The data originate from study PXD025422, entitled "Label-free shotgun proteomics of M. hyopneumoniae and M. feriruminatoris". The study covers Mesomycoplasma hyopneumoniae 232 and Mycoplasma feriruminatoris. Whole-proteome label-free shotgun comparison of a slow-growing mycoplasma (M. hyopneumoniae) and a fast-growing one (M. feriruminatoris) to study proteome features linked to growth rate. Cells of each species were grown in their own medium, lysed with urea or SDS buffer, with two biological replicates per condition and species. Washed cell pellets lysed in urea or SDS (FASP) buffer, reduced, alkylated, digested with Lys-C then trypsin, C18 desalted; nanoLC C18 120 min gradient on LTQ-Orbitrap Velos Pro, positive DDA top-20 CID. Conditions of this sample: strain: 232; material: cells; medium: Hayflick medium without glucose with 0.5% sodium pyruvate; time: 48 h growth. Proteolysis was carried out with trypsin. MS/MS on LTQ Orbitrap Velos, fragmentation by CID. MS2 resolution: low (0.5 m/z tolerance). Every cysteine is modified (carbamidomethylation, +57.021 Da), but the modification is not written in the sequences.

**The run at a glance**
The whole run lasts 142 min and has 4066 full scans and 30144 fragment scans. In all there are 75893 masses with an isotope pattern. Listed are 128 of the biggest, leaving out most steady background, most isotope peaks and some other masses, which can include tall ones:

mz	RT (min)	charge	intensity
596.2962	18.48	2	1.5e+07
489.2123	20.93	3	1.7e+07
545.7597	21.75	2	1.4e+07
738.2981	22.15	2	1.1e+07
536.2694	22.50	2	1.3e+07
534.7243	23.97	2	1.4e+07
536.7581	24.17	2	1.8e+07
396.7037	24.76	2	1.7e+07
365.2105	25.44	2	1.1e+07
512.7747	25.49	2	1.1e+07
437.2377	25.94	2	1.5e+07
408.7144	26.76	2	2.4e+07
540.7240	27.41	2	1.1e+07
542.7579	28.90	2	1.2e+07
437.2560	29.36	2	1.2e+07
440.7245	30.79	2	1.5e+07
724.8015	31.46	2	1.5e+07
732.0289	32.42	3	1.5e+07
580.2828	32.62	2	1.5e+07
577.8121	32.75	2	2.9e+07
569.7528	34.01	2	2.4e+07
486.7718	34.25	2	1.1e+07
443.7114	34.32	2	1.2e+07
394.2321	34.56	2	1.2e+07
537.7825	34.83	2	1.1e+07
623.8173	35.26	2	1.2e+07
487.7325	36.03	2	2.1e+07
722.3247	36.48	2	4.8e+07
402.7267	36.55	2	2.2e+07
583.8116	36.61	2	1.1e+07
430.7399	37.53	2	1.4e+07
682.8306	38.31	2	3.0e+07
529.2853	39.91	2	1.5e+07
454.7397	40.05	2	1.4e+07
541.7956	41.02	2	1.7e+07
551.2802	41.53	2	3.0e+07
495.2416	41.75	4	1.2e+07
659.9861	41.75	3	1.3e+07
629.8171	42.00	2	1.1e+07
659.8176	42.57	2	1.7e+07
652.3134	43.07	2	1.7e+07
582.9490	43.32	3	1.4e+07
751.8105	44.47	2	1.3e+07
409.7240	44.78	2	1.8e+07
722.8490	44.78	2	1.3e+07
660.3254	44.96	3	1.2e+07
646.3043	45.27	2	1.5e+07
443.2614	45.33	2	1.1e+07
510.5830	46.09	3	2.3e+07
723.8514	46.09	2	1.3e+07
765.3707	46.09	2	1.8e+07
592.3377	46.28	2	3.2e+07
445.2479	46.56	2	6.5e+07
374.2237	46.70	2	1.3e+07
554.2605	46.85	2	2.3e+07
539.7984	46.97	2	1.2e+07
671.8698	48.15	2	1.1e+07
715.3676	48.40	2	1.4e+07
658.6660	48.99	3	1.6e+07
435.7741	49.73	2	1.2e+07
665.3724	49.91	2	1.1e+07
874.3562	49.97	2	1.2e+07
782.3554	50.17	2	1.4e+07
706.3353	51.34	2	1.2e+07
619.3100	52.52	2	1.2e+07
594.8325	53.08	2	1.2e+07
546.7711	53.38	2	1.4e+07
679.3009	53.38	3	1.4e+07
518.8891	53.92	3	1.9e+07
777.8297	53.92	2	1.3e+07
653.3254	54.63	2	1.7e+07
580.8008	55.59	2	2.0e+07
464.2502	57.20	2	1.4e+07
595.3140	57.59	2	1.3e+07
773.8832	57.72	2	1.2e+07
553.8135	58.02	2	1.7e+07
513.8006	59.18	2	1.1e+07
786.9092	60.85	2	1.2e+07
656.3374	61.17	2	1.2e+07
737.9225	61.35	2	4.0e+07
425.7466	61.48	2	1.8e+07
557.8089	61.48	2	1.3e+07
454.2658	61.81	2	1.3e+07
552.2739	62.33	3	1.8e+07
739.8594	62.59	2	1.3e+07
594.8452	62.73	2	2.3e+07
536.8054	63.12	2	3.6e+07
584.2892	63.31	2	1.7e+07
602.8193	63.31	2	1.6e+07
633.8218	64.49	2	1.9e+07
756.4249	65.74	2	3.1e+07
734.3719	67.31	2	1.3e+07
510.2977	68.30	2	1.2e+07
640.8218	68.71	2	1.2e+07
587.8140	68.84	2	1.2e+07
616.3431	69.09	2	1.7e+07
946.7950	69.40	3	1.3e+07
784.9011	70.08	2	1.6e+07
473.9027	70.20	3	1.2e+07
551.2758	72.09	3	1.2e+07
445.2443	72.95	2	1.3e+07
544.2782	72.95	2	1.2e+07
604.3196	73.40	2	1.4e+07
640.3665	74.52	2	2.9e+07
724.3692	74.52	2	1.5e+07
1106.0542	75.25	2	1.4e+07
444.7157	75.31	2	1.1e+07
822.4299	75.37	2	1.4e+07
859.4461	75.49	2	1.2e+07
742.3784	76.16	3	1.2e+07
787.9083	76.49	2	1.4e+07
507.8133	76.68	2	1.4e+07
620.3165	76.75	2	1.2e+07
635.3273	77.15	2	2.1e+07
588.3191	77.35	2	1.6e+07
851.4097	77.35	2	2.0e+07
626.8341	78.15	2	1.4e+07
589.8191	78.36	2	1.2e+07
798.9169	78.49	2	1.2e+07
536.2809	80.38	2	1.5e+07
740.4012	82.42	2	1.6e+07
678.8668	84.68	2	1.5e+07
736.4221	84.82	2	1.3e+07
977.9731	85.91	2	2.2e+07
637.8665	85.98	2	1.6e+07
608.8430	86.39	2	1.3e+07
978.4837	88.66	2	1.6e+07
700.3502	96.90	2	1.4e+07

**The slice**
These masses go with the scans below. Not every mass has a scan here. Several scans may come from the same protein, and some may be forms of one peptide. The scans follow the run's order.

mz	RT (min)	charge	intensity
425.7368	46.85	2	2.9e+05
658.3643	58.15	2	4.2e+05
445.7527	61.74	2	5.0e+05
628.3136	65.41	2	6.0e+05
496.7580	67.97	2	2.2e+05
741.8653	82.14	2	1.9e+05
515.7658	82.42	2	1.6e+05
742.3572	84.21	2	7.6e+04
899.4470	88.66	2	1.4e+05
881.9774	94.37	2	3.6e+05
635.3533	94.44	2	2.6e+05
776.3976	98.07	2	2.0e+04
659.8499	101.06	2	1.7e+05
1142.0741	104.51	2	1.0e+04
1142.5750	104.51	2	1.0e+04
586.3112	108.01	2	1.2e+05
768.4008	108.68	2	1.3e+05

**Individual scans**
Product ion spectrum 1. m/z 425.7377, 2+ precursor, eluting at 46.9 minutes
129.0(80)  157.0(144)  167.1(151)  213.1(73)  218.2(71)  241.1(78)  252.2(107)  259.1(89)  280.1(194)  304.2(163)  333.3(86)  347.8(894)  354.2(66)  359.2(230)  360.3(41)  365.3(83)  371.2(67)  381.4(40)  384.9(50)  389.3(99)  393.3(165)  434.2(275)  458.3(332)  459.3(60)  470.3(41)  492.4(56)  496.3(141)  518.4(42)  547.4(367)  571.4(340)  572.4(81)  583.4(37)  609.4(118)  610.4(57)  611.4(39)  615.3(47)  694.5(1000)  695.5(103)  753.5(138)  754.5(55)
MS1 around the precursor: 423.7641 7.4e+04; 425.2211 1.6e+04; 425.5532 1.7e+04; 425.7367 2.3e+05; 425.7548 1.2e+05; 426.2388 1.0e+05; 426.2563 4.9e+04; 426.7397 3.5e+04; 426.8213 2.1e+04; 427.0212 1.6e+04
ID: GVFITDAK [highly likely, 90%]
Source protein: Thioredoxin domain-containing protein (mhp009, Q602E1, Mesomycoplasma hyopneumoniae)
Identified fragments:
129.0(80)(unassigned)  157.0(144)(b2)  167.1(151)(unassigned)  213.1(73)(unassigned)  218.2(71)(y2)  241.1(78)(unassigned)  252.2(107)(unassigned)  259.1(89)(unassigned)  280.1(194)(unassigned)  304.2(163)(b3)  333.3(86)(y3)  347.8(894)(y6^2)  354.2(66)(unassigned)  359.2(230)(unassigned)  360.3(41)(unassigned)  365.3(83)(unassigned)  371.2(67)(unassigned)  381.4(40)(unassigned)  384.9(50)(unassigned)  389.3(99)(a4)  393.3(165)(unassigned)  434.2(275)(y4)  458.3(332)(unassigned)  459.3(60)(unassigned)  470.3(41)(unassigned)  492.4(56)(unassigned)  496.3(141)(unassigned)  518.4(42)(b5)  547.4(367)(y5)  571.4(340)(unassigned)  572.4(81)(unassigned)  583.4(37)(unassigned)  609.4(118)(unassigned)  610.4(57)(unassigned)  611.4(39)(unassigned)  615.3(47)(b6-H2O)  694.5(1000)(y6)  695.5(103)(y6 13C)  753.5(138)(unassigned)  754.5(55)(unassigned)

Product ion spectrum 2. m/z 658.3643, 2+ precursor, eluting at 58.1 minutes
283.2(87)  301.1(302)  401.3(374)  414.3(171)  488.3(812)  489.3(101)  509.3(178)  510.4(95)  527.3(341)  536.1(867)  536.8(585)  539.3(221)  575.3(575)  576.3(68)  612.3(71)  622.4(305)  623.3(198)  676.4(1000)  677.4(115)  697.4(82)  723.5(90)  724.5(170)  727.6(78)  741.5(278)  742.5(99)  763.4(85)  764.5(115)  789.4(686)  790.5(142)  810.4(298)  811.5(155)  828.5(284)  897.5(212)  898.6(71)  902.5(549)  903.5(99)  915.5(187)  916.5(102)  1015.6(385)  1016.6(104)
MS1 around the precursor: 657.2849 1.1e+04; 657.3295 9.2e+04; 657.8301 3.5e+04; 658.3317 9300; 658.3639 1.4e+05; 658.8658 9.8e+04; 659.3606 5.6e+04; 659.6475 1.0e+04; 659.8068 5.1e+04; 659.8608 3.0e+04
ID: NSVILITSSPER [almost certain, 99%]
Source protein: Thioredoxin domain-containing protein (mhp009, Q602E1, Mesomycoplasma hyopneumoniae)
Identified fragments:
283.2(87)(b3-H2O)  301.1(302)(b3)  401.3(374)(y3)  414.3(171)(b4)  488.3(812)(y4)  489.3(101)(y4 13C)  509.3(178)(b5-H2O)  510.4(95)(unassigned)  527.3(341)(b5)  536.1(867)(unassigned)  536.8(585)(unassigned)  539.3(221)(unassigned)  575.3(575)(y5)  576.3(68)(y5 13C)  612.3(71)(a6)  622.4(305)(b6-H2O)  623.3(198)(unassigned)  676.4(1000)(y6)  677.4(115)(y6 13C)  697.4(82)(unassigned)  723.5(90)(b7-H2O)  724.5(170)(b7-NH3)  727.6(78)(unassigned)  741.5(278)(b7)  742.5(99)(b7 13C)  763.4(85)(unassigned)  764.5(115)(unassigned)  789.4(686)(y7)  790.5(142)(y7 13C)  810.4(298)(b8-H2O)  811.5(155)(unassigned)  828.5(284)(b8)  897.5(212)(b9-H2O)  898.6(71)(unassigned)  902.5(549)(y8)  903.5(99)(y8 13C)  915.5(187)(b9)  916.5(102)(b9 13C)  1015.6(385)(y9)  1016.6(104)(y9 13C)

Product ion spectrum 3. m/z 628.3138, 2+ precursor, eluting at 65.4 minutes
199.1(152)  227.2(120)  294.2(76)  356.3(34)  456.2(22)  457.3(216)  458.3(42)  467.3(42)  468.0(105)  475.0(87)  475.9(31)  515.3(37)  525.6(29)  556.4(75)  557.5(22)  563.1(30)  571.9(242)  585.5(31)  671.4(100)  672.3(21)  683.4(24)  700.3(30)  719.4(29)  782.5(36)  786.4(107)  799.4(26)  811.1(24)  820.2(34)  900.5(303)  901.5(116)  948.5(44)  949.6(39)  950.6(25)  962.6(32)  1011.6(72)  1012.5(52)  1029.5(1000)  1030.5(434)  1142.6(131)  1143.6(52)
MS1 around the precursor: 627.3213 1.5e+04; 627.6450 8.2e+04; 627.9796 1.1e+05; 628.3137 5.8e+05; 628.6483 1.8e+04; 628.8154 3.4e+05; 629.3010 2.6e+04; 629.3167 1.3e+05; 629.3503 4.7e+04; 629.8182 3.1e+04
ID: ILENDDVYFK [almost certain, 99%]
Source protein: Thioredoxin domain-containing protein (mhp009, Q602E1, Mesomycoplasma hyopneumoniae)
Identified fragments:
199.1(152)(a2)  227.2(120)(b2)  294.2(76)(y2)  356.3(34)(b3)  456.2(22)(unassigned)  457.3(216)(y3)  458.3(42)(y3 13C)  467.3(42)(unassigned)  468.0(105)(unassigned)  475.0(87)(unassigned)  475.9(31)(unassigned)  515.3(37)(y8^2)  525.6(29)(unassigned)  556.4(75)(y4)  557.5(22)(y4 13C)  563.1(30)(unassigned)  571.9(242)(y9^2)  585.5(31)(b5)  671.4(100)(y5)  672.3(21)(unassigned)  683.4(24)(b6-NH3)  700.3(30)(b6)  719.4(29)(unassigned)  782.5(36)(b7-NH3)  786.4(107)(y6)  799.4(26)(b7)  811.1(24)(unassigned)  820.2(34)(unassigned)  900.5(303)(y7)  901.5(116)(y7 13C)  948.5(44)(unassigned)  949.6(39)(unassigned)  950.6(25)(unassigned)  962.6(32)(b8)  1011.6(72)(y8-H2O)  1012.5(52)(unassigned)  1029.5(1000)(y8)  1030.5(434)(y8 13C)  1142.6(131)(y9)  1143.6(52)(y9 13C)

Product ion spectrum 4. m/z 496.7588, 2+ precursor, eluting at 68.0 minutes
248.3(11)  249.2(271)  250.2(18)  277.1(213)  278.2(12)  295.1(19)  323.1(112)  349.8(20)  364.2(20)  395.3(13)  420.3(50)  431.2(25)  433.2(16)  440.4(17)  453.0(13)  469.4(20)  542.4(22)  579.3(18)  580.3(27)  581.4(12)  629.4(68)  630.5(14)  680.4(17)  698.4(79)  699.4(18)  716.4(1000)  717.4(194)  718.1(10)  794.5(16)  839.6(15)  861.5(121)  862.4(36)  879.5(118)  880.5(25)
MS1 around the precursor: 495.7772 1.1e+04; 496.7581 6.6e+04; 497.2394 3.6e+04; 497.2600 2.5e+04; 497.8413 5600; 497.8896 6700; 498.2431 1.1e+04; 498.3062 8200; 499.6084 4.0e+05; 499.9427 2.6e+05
ID: IYSSFFTK [almost certain, 99%]
Source protein: Thioredoxin domain-containing protein (mhp009, Q602E1, Mesomycoplasma hyopneumoniae)
Identified fragments:
248.3(11)(unassigned)  249.2(271)(a2)  250.2(18)(unassigned)  277.1(213)(b2)  278.2(12)(unassigned)  295.1(19)(unassigned)  323.1(112)(unassigned)  349.8(20)(unassigned)  364.2(20)(b3)  395.3(13)(y3)  420.3(50)(unassigned)  431.2(25)(y7-H2O^2)  433.2(16)(unassigned)  440.4(17)(unassigned)  453.0(13)(unassigned)  469.4(20)(unassigned)  542.4(22)(y4)  579.3(18)(unassigned)  580.3(27)(b5-H2O)  581.4(12)(b5-H2O 13C)  629.4(68)(y5)  630.5(14)(y5 13C)  680.4(17)(unassigned)  698.4(79)(y6-H2O)  699.4(18)(unassigned)  716.4(1000)(y6)  717.4(194)(y6 13C)  718.1(10)(unassigned)  794.5(16)(unassigned)  839.6(15)(unassigned)  861.5(121)(y7-H2O)  862.4(36)(unassigned)  879.5(118)(y7)  880.5(25)(y7 13C)

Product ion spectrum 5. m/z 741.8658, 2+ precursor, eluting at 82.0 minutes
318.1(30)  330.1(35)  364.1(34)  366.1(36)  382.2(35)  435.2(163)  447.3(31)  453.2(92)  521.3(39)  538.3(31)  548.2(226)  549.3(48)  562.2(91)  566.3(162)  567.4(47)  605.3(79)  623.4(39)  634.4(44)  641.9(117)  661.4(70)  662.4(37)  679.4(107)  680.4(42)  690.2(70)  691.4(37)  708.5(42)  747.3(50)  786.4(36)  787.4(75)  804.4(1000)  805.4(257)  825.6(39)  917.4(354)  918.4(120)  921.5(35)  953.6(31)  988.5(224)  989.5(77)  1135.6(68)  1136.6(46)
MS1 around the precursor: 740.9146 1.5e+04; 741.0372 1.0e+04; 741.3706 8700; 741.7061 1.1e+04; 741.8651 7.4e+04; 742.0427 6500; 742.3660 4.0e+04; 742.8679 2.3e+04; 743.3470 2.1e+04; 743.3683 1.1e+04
ID: ISFFALGGQDENGK [almost certain, 99%]
Source protein: Thioredoxin domain-containing protein (mhp009, Q602E1, Mesomycoplasma hyopneumoniae)
Identified fragments:
318.1(30)(y3)  330.1(35)(b3-H2O)  364.1(34)(unassigned)  366.1(36)(unassigned)  382.2(35)(unassigned)  435.2(163)(unassigned)  447.3(31)(y4)  453.2(92)(unassigned)  521.3(39)(unassigned)  538.3(31)(a5)  548.2(226)(b5-H2O)  549.3(48)(unassigned)  562.2(91)(y5)  566.3(162)(b5)  567.4(47)(b5 13C)  605.3(79)(unassigned)  623.4(39)(unassigned)  634.4(44)(unassigned)  641.9(117)(y12^2)  661.4(70)(b6-H2O)  662.4(37)(b6-H2O 13C)  679.4(107)(b6)  680.4(42)(b6 13C)  690.2(70)(y6)  691.4(37)(y6 13C)  708.5(42)(a7)  747.3(50)(y7)  786.4(36)(y8-H2O)  787.4(75)(y8-NH3)  804.4(1000)(y8)  805.4(257)(y8 13C)  825.6(39)(unassigned)  917.4(354)(y9)  918.4(120)(y9 13C)  921.5(35)(b9)  953.6(31)(unassigned)  988.5(224)(y10)  989.5(77)(y10 13C)  1135.6(68)(y11)  1136.6(46)(y11 13C)

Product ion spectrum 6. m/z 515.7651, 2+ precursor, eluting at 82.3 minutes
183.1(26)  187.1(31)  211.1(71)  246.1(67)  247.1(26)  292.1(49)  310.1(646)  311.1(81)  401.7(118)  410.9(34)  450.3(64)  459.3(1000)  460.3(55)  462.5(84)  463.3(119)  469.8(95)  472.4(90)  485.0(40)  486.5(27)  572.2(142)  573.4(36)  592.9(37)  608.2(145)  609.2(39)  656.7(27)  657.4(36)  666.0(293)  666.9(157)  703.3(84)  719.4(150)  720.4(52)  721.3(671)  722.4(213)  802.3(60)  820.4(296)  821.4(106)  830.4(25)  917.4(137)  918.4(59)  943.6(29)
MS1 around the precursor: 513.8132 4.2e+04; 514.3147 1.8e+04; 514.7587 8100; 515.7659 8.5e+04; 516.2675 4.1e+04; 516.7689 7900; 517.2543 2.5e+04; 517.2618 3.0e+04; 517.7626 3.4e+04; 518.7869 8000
ID: LPTFFDYK [almost certain, 99%]
Source protein: Thioredoxin domain-containing protein (mhp009, Q602E1, Mesomycoplasma hyopneumoniae)
Identified fragments:
183.1(26)(a2)  187.1(31)(unassigned)  211.1(71)(b2)  246.1(67)(unassigned)  247.1(26)(unassigned)  292.1(49)(y2-H2O)  310.1(646)(y2)  311.1(81)(unassigned)  401.7(118)(y6-H2O^2)  410.9(34)(y6^2)  450.3(64)(unassigned)  459.3(1000)(b4 or y7^2)  460.3(55)(unassigned)  462.5(84)(unassigned)  463.3(119)(unassigned)  469.8(95)(unassigned)  472.4(90)(unassigned)  485.0(40)(unassigned)  486.5(27)(unassigned)  572.2(142)(y4)  573.4(36)(y4 13C)  592.9(37)(unassigned)  608.2(145)(unassigned)  609.2(39)(unassigned)  656.7(27)(unassigned)  657.4(36)(unassigned)  666.0(293)(unassigned)  666.9(157)(unassigned)  703.3(84)(b6-H2O)  719.4(150)(y5)  720.4(52)(y5 13C)  721.3(671)(b6)  722.4(213)(b6 13C)  802.3(60)(y6-H2O)  820.4(296)(y6)  821.4(106)(y6 13C)  830.4(25)(unassigned)  917.4(137)(y7)  918.4(59)(y7 13C)  943.6(29)(unassigned)

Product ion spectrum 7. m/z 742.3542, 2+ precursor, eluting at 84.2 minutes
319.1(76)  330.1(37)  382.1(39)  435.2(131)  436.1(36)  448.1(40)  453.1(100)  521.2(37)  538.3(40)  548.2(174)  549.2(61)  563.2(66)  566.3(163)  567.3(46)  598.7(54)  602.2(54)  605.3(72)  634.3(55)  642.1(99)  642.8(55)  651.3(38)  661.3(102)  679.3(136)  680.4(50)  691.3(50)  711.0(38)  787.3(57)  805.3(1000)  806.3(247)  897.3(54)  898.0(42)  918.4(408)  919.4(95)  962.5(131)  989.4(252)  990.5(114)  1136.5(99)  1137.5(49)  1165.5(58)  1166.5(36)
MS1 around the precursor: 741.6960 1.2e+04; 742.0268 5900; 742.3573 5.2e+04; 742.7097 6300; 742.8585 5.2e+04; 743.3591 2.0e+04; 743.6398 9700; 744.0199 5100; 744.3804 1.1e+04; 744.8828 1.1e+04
Compared with scan 5, this peptide measures about 0.98 Da heavier. Shared peaks include that scan's b5, b6 and y12^2.
ID: ISFFALGGQDEN(+0.98)GK [highly likely, 95%]
Source protein: Thioredoxin domain-containing protein (mhp009, Q602E1, Mesomycoplasma hyopneumoniae)
Identified fragments:
319.1(76)(y3)  330.1(37)(b3-H2O)  382.1(39)(unassigned)  435.2(131)(unassigned)  436.1(36)(unassigned)  448.1(40)(y4)  453.1(100)(unassigned)  521.2(37)(unassigned)  538.3(40)(a5)  548.2(174)(b5-H2O)  549.2(61)(unassigned)  563.2(66)(y5)  566.3(163)(b5)  567.3(46)(b5 13C)  598.7(54)(unassigned)  602.2(54)(unassigned)  605.3(72)(unassigned)  634.3(55)(unassigned)  642.1(99)(y12^2)  642.8(55)(unassigned)  651.3(38)(a6)  661.3(102)(b6-H2O)  679.3(136)(b6)  680.4(50)(b6 13C)  691.3(50)(y6)  711.0(38)(unassigned)  787.3(57)(y8-H2O)  805.3(1000)(y8)  806.3(247)(y8 13C)  897.3(54)(unassigned)  898.0(42)(unassigned)  918.4(408)(y9)  919.4(95)(y9 13C)  962.5(131)(unassigned)  989.4(252)(y10)  990.5(114)(y10 13C)  1136.5(99)(y11)  1137.5(49)(unassigned)  1165.5(58)(b11)  1166.5(36)(b11 13C)

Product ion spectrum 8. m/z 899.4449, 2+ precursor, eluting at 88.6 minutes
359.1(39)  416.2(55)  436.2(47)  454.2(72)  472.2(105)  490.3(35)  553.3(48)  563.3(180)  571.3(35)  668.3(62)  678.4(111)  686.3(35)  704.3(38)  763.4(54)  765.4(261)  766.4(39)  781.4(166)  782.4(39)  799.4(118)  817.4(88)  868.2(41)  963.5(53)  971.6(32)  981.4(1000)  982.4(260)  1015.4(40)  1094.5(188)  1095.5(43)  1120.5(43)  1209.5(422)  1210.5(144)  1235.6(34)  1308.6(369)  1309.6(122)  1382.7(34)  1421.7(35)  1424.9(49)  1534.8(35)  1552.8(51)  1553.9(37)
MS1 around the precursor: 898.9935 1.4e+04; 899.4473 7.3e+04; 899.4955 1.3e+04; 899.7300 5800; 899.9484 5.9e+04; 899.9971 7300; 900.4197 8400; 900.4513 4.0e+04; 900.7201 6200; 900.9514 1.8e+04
ID: STTSIVDISESDFGLAR [almost certain, 99%]
Source protein: Thioredoxin domain-containing protein (mhp009, Q602E1, Mesomycoplasma hyopneumoniae)
Identified fragments:
359.1(39)(b4-H2O)  416.2(55)(y4)  436.2(47)(unassigned)  454.2(72)(unassigned)  472.2(105)(b5-H2O)  490.3(35)(b5)  553.3(48)(unassigned)  563.3(180)(y5)  571.3(35)(b6-H2O)  668.3(62)(unassigned)  678.4(111)(y6)  686.3(35)(b7-H2O)  704.3(38)(b7)  763.4(54)(unassigned)  765.4(261)(y7)  766.4(39)(y7 13C)  781.4(166)(unassigned)  782.4(39)(unassigned)  799.4(118)(b8-H2O)  817.4(88)(b8)  868.2(41)(unassigned)  963.5(53)(y9-H2O)  971.6(32)(unassigned)  981.4(1000)(y9)  982.4(260)(y9 13C)  1015.4(40)(b10-H2O)  1094.5(188)(y10)  1095.5(43)(y10 13C)  1120.5(43)(b11)  1209.5(422)(y11)  1210.5(144)(y11 13C)  1235.6(34)(b12)  1308.6(369)(y12)  1309.6(122)(y12 13C)  1382.7(34)(b13)  1421.7(35)(unassigned)  1424.9(49)(unassigned)  1534.8(35)(b15-H2O)  1552.8(51)(b15)  1553.9(37)(b15 13C)

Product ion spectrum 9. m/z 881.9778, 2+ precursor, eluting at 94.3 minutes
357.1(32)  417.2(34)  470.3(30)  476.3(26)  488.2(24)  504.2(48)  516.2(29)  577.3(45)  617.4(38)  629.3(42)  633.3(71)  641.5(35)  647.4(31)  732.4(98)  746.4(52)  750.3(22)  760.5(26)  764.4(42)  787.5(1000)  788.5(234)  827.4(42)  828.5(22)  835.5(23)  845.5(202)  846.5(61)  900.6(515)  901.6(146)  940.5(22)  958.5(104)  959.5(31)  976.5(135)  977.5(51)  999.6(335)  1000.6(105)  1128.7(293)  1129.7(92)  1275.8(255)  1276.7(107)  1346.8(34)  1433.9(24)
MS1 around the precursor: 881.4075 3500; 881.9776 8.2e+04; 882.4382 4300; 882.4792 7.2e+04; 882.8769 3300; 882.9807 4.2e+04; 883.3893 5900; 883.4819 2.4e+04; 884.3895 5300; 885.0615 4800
ID: LSESAFEVIPITSELK [almost certain, 99%]
Source protein: Thioredoxin domain-containing protein (mhp009, Q602E1, Mesomycoplasma hyopneumoniae)
Identified fragments:
357.1(32)(unassigned)  417.2(34)(b4)  470.3(30)(b5-H2O)  476.3(26)(y4)  488.2(24)(b5)  504.2(48)(unassigned)  516.2(29)(unassigned)  577.3(45)(y5)  617.4(38)(b6-H2O)  629.3(42)(unassigned)  633.3(71)(unassigned)  641.5(35)(unassigned)  647.4(31)(unassigned)  732.4(98)(unassigned)  746.4(52)(b7-H2O)  750.3(22)(unassigned)  760.5(26)(unassigned)  764.4(42)(b7)  787.5(1000)(y7)  788.5(234)(y7 13C)  827.4(42)(unassigned)  828.5(22)(unassigned)  835.5(23)(a8)  845.5(202)(b8-H2O)  846.5(61)(unassigned)  900.6(515)(y8)  901.6(146)(y8 13C)  940.5(22)(unassigned)  958.5(104)(b9-H2O)  959.5(31)(unassigned)  976.5(135)(b9)  977.5(51)(b9 13C)  999.6(335)(y9)  1000.6(105)(y9 13C)  1128.7(293)(y10)  1129.7(92)(y10 13C)  1275.8(255)(y11)  1276.7(107)(y11 13C)  1346.8(34)(unassigned)  1433.9(24)(y13)

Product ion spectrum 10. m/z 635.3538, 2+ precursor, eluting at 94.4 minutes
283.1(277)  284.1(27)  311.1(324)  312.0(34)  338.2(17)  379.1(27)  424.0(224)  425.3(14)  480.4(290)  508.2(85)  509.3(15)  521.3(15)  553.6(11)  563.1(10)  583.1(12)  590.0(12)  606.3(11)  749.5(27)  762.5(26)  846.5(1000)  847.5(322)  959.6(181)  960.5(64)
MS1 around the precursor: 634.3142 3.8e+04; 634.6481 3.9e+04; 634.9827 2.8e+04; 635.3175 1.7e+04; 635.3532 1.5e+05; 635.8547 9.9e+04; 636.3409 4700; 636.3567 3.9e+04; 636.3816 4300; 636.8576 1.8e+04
ID: YFLPIQGLYR [almost certain, 99%]
Source protein: Thioredoxin domain-containing protein (mhp009, Q602E1, Mesomycoplasma hyopneumoniae)
Identified fragments:
283.1(277)(a2)  284.1(27)(unassigned)  311.1(324)(b2)  312.0(34)(unassigned)  338.2(17)(y2)  379.1(27)(unassigned)  424.0(224)(y7^2)  425.3(14)(unassigned)  480.4(290)(y8^2)  508.2(85)(y4)  509.3(15)(y4 13C)  521.3(15)(b4)  553.6(11)(unassigned)  563.1(10)(unassigned)  583.1(12)(unassigned)  590.0(12)(unassigned)  606.3(11)(unassigned)  749.5(27)(y6)  762.5(26)(b6)  846.5(1000)(y7)  847.5(322)(y7 13C)  959.6(181)(y8)  960.5(64)(y8 13C)

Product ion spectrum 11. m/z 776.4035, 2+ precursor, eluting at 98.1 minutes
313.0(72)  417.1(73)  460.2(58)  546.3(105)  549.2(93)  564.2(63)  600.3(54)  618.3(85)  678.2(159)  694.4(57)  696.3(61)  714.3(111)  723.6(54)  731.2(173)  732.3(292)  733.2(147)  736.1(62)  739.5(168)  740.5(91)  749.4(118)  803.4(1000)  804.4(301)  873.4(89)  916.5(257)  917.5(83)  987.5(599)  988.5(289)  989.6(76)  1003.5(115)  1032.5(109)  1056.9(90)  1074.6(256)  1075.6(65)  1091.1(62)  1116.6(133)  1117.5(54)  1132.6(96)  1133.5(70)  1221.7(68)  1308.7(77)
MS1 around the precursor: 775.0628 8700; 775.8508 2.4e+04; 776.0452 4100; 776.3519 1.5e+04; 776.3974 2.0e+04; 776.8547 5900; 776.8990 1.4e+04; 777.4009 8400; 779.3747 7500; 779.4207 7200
ID: NESFSALPWLIM(+15.99)K [highly likely, 90%]
Source protein: Thioredoxin domain-containing protein (mhp009, Q602E1, Mesomycoplasma hyopneumoniae)
Identified fragments:
313.0(72)(b3-H2O)  417.1(73)(unassigned)  460.2(58)(b4-H2O)  546.3(105)(unassigned)  549.2(93)(unassigned)  564.2(63)(unassigned)  600.3(54)(unassigned)  618.3(85)(b6-H2O)  678.2(159)(unassigned)  694.4(57)(unassigned)  696.3(61)(unassigned)  714.3(111)(unassigned)  723.6(54)(unassigned)  731.2(173)(unassigned)  732.3(292)(b7-NH3)  733.2(147)(b7-NH3 13C)  736.1(62)(unassigned)  739.5(168)(unassigned)  740.5(91)(unassigned)  749.4(118)(b7)  803.4(1000)(y6)  804.4(301)(y6 13C)  873.4(89)(unassigned)  916.5(257)(y7)  917.5(83)(y7 13C)  987.5(599)(y8)  988.5(289)(y8 13C)  989.6(76)(unassigned)  1003.5(115)(unassigned)  1032.5(109)(b9)  1056.9(90)(unassigned)  1074.6(256)(y9)  1075.6(65)(y9 13C)  1091.1(62)(unassigned)  1116.6(133)(unassigned)  1117.5(54)(unassigned)  1132.6(96)(unassigned)  1133.5(70)(unassigned)  1221.7(68)(y10)  1308.7(77)(y11)

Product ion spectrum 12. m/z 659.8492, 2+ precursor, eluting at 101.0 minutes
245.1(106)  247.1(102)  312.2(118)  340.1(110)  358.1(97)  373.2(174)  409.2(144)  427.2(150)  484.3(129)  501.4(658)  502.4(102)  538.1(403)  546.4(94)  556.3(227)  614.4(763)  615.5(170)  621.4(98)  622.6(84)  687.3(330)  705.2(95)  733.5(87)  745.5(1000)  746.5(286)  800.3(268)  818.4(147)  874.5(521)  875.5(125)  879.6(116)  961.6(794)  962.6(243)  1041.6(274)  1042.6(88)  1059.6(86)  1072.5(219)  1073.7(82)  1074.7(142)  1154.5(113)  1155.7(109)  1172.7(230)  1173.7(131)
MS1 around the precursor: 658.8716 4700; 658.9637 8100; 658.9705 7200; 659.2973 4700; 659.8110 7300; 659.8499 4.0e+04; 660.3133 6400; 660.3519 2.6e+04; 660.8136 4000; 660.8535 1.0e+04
ID: EDISEMIQLLK [almost certain, 99%]
Source protein: Thioredoxin domain-containing protein (mhp009, Q602E1, Mesomycoplasma hyopneumoniae)
Identified fragments:
245.1(106)(b2)  247.1(102)(unassigned)  312.2(118)(unassigned)  340.1(110)(b3-H2O)  358.1(97)(b3)  373.2(174)(y3 or y6^2)  409.2(144)(unassigned)  427.2(150)(b4-H2O)  484.3(129)(y4-NH3)  501.4(658)(y4)  502.4(102)(y4 13C)  538.1(403)(y9^2)  546.4(94)(unassigned)  556.3(227)(b5-H2O)  614.4(763)(y5)  615.5(170)(y5 13C)  621.4(98)(unassigned)  622.6(84)(unassigned)  687.3(330)(b6-H2O)  705.2(95)(unassigned)  733.5(87)(unassigned)  745.5(1000)(y6)  746.5(286)(y6 13C)  800.3(268)(b7-H2O)  818.4(147)(b7)  874.5(521)(y7)  875.5(125)(y7 13C)  879.6(116)(unassigned)  961.6(794)(y8)  962.6(243)(y8 13C)  1041.6(274)(b9-H2O)  1042.6(88)(unassigned)  1059.6(86)(b9)  1072.5(219)(unassigned)  1073.7(82)(unassigned)  1074.7(142)(y9)  1154.5(113)(b10-H2O)  1155.7(109)(unassigned)  1172.7(230)(b10 or y10-NH3)  1173.7(131)(unassigned)

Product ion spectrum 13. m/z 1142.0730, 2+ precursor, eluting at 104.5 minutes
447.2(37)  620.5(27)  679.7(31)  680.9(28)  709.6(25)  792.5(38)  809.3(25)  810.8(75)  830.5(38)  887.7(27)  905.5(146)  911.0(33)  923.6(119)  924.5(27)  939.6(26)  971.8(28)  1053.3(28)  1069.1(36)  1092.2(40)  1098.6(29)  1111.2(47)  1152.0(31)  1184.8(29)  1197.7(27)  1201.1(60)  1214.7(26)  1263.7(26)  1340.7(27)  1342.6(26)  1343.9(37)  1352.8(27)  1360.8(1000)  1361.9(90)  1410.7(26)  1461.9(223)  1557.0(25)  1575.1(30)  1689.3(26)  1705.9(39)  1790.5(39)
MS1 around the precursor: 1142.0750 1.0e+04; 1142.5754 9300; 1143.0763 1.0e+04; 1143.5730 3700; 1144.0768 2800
ID: SDYVIMLTPPINGMEQLYAK [highly likely, 90%]
Source protein: Thioredoxin domain-containing protein (mhp009, Q602E1, Mesomycoplasma hyopneumoniae)
Identified fragments:
447.2(37)(b4-H2O)  620.5(27)(unassigned)  679.7(31)(unassigned)  680.9(28)(y12^2)  709.6(25)(b6)  792.5(38)(unassigned)  809.3(25)(unassigned)  810.8(75)(unassigned)  830.5(38)(unassigned)  887.7(27)(unassigned)  905.5(146)(b8-H2O)  911.0(33)(unassigned)  923.6(119)(b8)  924.5(27)(b8 13C)  939.6(26)(y8)  971.8(28)(unassigned)  1053.3(28)(unassigned)  1069.1(36)(unassigned)  1092.2(40)(unassigned)  1098.6(29)(y19^2)  1111.2(47)(unassigned)  1152.0(31)(unassigned)  1184.8(29)(unassigned)  1197.7(27)(unassigned)  1201.1(60)(unassigned)  1214.7(26)(unassigned)  1263.7(26)(y11)  1340.7(27)(unassigned)  1342.6(26)(unassigned)  1343.9(37)(y12-NH3)  1352.8(27)(unassigned)  1360.8(1000)(y12)  1361.9(90)(y12 13C)  1410.7(26)(unassigned)  1461.9(223)(y13)  1557.0(25)(y14-H2O)  1575.1(30)(unassigned)  1689.3(26)(unassigned)  1705.9(39)(y15)  1790.5(39)(unassigned)

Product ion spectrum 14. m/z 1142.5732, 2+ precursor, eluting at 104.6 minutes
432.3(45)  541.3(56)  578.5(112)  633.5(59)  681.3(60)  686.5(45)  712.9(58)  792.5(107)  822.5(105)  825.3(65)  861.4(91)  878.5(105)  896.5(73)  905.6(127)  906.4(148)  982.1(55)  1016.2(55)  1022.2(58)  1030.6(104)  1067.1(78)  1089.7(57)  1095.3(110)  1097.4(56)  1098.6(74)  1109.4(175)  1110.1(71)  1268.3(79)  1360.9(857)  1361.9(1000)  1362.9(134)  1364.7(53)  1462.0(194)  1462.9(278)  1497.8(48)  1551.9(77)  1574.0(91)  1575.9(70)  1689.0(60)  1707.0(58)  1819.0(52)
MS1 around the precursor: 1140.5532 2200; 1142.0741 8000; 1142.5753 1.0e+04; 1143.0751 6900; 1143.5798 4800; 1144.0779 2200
ID: SDYVIMLTPPINGMEQLYAK as its M+1 isotope [about even, 50%]; alternatively SDYVIMLTPPIN(+0.98)GMEQLYAK [less likely, 35%]; alternatively something unlisted [less likely, 15%]
The 1 Da shift has two readings: isotope or deamidation.
Source protein: Thioredoxin domain-containing protein (mhp009, Q602E1, Mesomycoplasma hyopneumoniae)
Identified fragments under the best match:
432.3(45)(unassigned)  541.3(56)(unassigned)  578.5(112)(b5)  633.5(59)(unassigned)  681.3(60)(unassigned)  686.5(45)(unassigned)  712.9(58)(unassigned)  792.5(107)(unassigned)  822.5(105)(b7)  825.3(65)(unassigned)  861.4(91)(unassigned)  878.5(105)(unassigned)  896.5(73)(unassigned)  905.6(127)(b8-H2O)  906.4(148)(unassigned)  982.1(55)(unassigned)  1016.2(55)(unassigned)  1022.2(58)(unassigned)  1030.6(104)(unassigned)  1067.1(78)(unassigned)  1089.7(57)(unassigned)  1095.3(110)(unassigned)  1097.4(56)(unassigned)  1098.6(74)(y19^2)  1109.4(175)(unassigned)  1110.1(71)(unassigned)  1268.3(79)(unassigned)  1360.9(857)(y12)  1361.9(1000)(unassigned)  1362.9(134)(unassigned)  1364.7(53)(unassigned)  1462.0(194)(y13)  1462.9(278)(unassigned)  1497.8(48)(unassigned)  1551.9(77)(unassigned)  1574.0(91)(unassigned)  1575.9(70)(unassigned)  1689.0(60)(y15-NH3)  1707.0(58)(unassigned)  1819.0(52)(y16)

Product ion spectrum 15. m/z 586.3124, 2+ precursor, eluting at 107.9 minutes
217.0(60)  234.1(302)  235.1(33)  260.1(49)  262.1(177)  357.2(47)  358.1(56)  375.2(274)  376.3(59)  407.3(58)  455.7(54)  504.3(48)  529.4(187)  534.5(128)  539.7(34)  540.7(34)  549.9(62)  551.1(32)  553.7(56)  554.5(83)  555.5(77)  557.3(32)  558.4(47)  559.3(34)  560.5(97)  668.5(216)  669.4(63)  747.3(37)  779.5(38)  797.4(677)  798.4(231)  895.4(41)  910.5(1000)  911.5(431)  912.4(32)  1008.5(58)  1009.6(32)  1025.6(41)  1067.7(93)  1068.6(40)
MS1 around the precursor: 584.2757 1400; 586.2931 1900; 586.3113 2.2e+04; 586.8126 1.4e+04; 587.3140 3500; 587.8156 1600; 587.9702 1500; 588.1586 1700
ID: NFLENFFLK [almost certain, 99%]
Source protein: Thioredoxin domain-containing protein (mhp009, Q602E1, Mesomycoplasma hyopneumoniae)
Identified fragments:
217.0(60)(unassigned)  234.1(302)(a2)  235.1(33)(unassigned)  260.1(49)(y2)  262.1(177)(b2)  357.2(47)(b3-H2O)  358.1(56)(b3-NH3)  375.2(274)(b3)  376.3(59)(b3 13C)  407.3(58)(y3)  455.7(54)(unassigned)  504.3(48)(b4)  529.4(187)(y8^2)  534.5(128)(unassigned)  539.7(34)(unassigned)  540.7(34)(unassigned)  549.9(62)(unassigned)  551.1(32)(unassigned)  553.7(56)(unassigned)  554.5(83)(y4)  555.5(77)(unassigned)  557.3(32)(unassigned)  558.4(47)(unassigned)  559.3(34)(unassigned)  560.5(97)(unassigned)  668.5(216)(y5)  669.4(63)(y5 13C)  747.3(37)(b6-H2O)  779.5(38)(y6-H2O)  797.4(677)(y6)  798.4(231)(y6 13C)  895.4(41)(b7-NH3)  910.5(1000)(y7)  911.5(431)(y7 13C)  912.4(32)(unassigned)  1008.5(58)(b8-NH3)  1009.6(32)(b8-NH3 13C)  1025.6(41)(b8)  1067.7(93)(unassigned)  1068.6(40)(unassigned)

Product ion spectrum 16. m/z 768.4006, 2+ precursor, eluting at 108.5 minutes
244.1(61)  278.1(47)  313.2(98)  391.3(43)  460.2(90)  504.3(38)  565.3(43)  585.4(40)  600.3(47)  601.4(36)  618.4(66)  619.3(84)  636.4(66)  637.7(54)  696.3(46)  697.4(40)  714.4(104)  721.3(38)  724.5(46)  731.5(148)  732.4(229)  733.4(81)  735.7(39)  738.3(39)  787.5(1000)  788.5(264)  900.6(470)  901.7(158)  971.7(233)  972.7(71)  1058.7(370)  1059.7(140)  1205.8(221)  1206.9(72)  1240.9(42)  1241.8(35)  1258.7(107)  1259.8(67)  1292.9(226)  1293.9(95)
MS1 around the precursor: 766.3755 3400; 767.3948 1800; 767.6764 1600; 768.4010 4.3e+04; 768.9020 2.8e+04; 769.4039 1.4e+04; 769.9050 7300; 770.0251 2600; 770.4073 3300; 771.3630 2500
Compared with scan 11, this peptide measures about 16.01 Da lighter. Moved by the same mass: that scan's y6 to 787.5, y7 to 900.6, y8 to 971.7, y9 to 1058.7, y10 to 1205.8.
ID: NESFSALPWLIMK [almost certain, 99%]
Source protein: Thioredoxin domain-containing protein (mhp009, Q602E1, Mesomycoplasma hyopneumoniae)
Identified fragments:
244.1(61)(b2)  278.1(47)(y2)  313.2(98)(b3-H2O)  391.3(43)(y3)  460.2(90)(b4-H2O)  504.3(38)(y4)  565.3(43)(b5)  585.4(40)(unassigned)  600.3(47)(unassigned)  601.4(36)(unassigned)  618.4(66)(b6-H2O)  619.3(84)(b6-NH3)  636.4(66)(b6)  637.7(54)(unassigned)  696.3(46)(unassigned)  697.4(40)(unassigned)  714.4(104)(unassigned)  721.3(38)(unassigned)  724.5(46)(unassigned)  731.5(148)(b7-H2O)  732.4(229)(b7-NH3)  733.4(81)(b7-NH3 13C)  735.7(39)(unassigned)  738.3(39)(unassigned)  787.5(1000)(y6)  788.5(264)(y6 13C)  900.6(470)(y7)  901.7(158)(y7 13C)  971.7(233)(y8)  972.7(71)(y8 13C)  1058.7(370)(y9)  1059.7(140)(y9 13C)  1205.8(221)(y10)  1206.9(72)(y10 13C)  1240.9(42)(b11-H2O)  1241.8(35)(unassigned)  1258.7(107)(b11)  1259.8(67)(b11 13C)  1292.9(226)(y11)  1293.9(95)(y11 13C)

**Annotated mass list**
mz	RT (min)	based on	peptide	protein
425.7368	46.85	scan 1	GVFITDAK	mhp009
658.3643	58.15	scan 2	NSVILITSSPER	mhp009
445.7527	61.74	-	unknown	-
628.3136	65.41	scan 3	ILENDDVYFK	mhp009
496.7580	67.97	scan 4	IYSSFFTK	mhp009
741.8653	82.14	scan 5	ISFFALGGQDENGK	mhp009
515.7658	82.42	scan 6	LPTFFDYK	mhp009
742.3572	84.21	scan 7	ISFFALGGQDEN(+0.98)GK	mhp009
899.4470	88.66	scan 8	STTSIVDISESDFGLAR	mhp009
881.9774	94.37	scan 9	LSESAFEVIPITSELK	mhp009
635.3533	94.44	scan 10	YFLPIQGLYR	mhp009
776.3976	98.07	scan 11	NESFSALPWLIM(+15.99)K	mhp009
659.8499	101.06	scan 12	EDISEMIQLLK	mhp009
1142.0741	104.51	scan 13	SDYVIMLTPPINGMEQLYAK	mhp009
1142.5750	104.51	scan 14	SDYVIMLTPPINGMEQLYAK as its M+1 isotope (uncertain)	mhp009
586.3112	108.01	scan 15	NFLENFFLK	mhp009
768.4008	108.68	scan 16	NESFSALPWLIMK	mhp009

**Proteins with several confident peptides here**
- Scans 1, 2, 3, 4, 5, 6, 7, 8, 9, 10, 11, 12, 13, 14, 15 and 16: 13 peptides of Thioredoxin domain-containing protein (mhp009, Q602E1, Mesomycoplasma hyopneumoniae). These scans cover residues 4-17, 64-84, 90-97, 109-124, 211-219, 280-287, 294-305, 313-322, 326-345, 353-369, 373-383 and 386-395 of its 673 residues.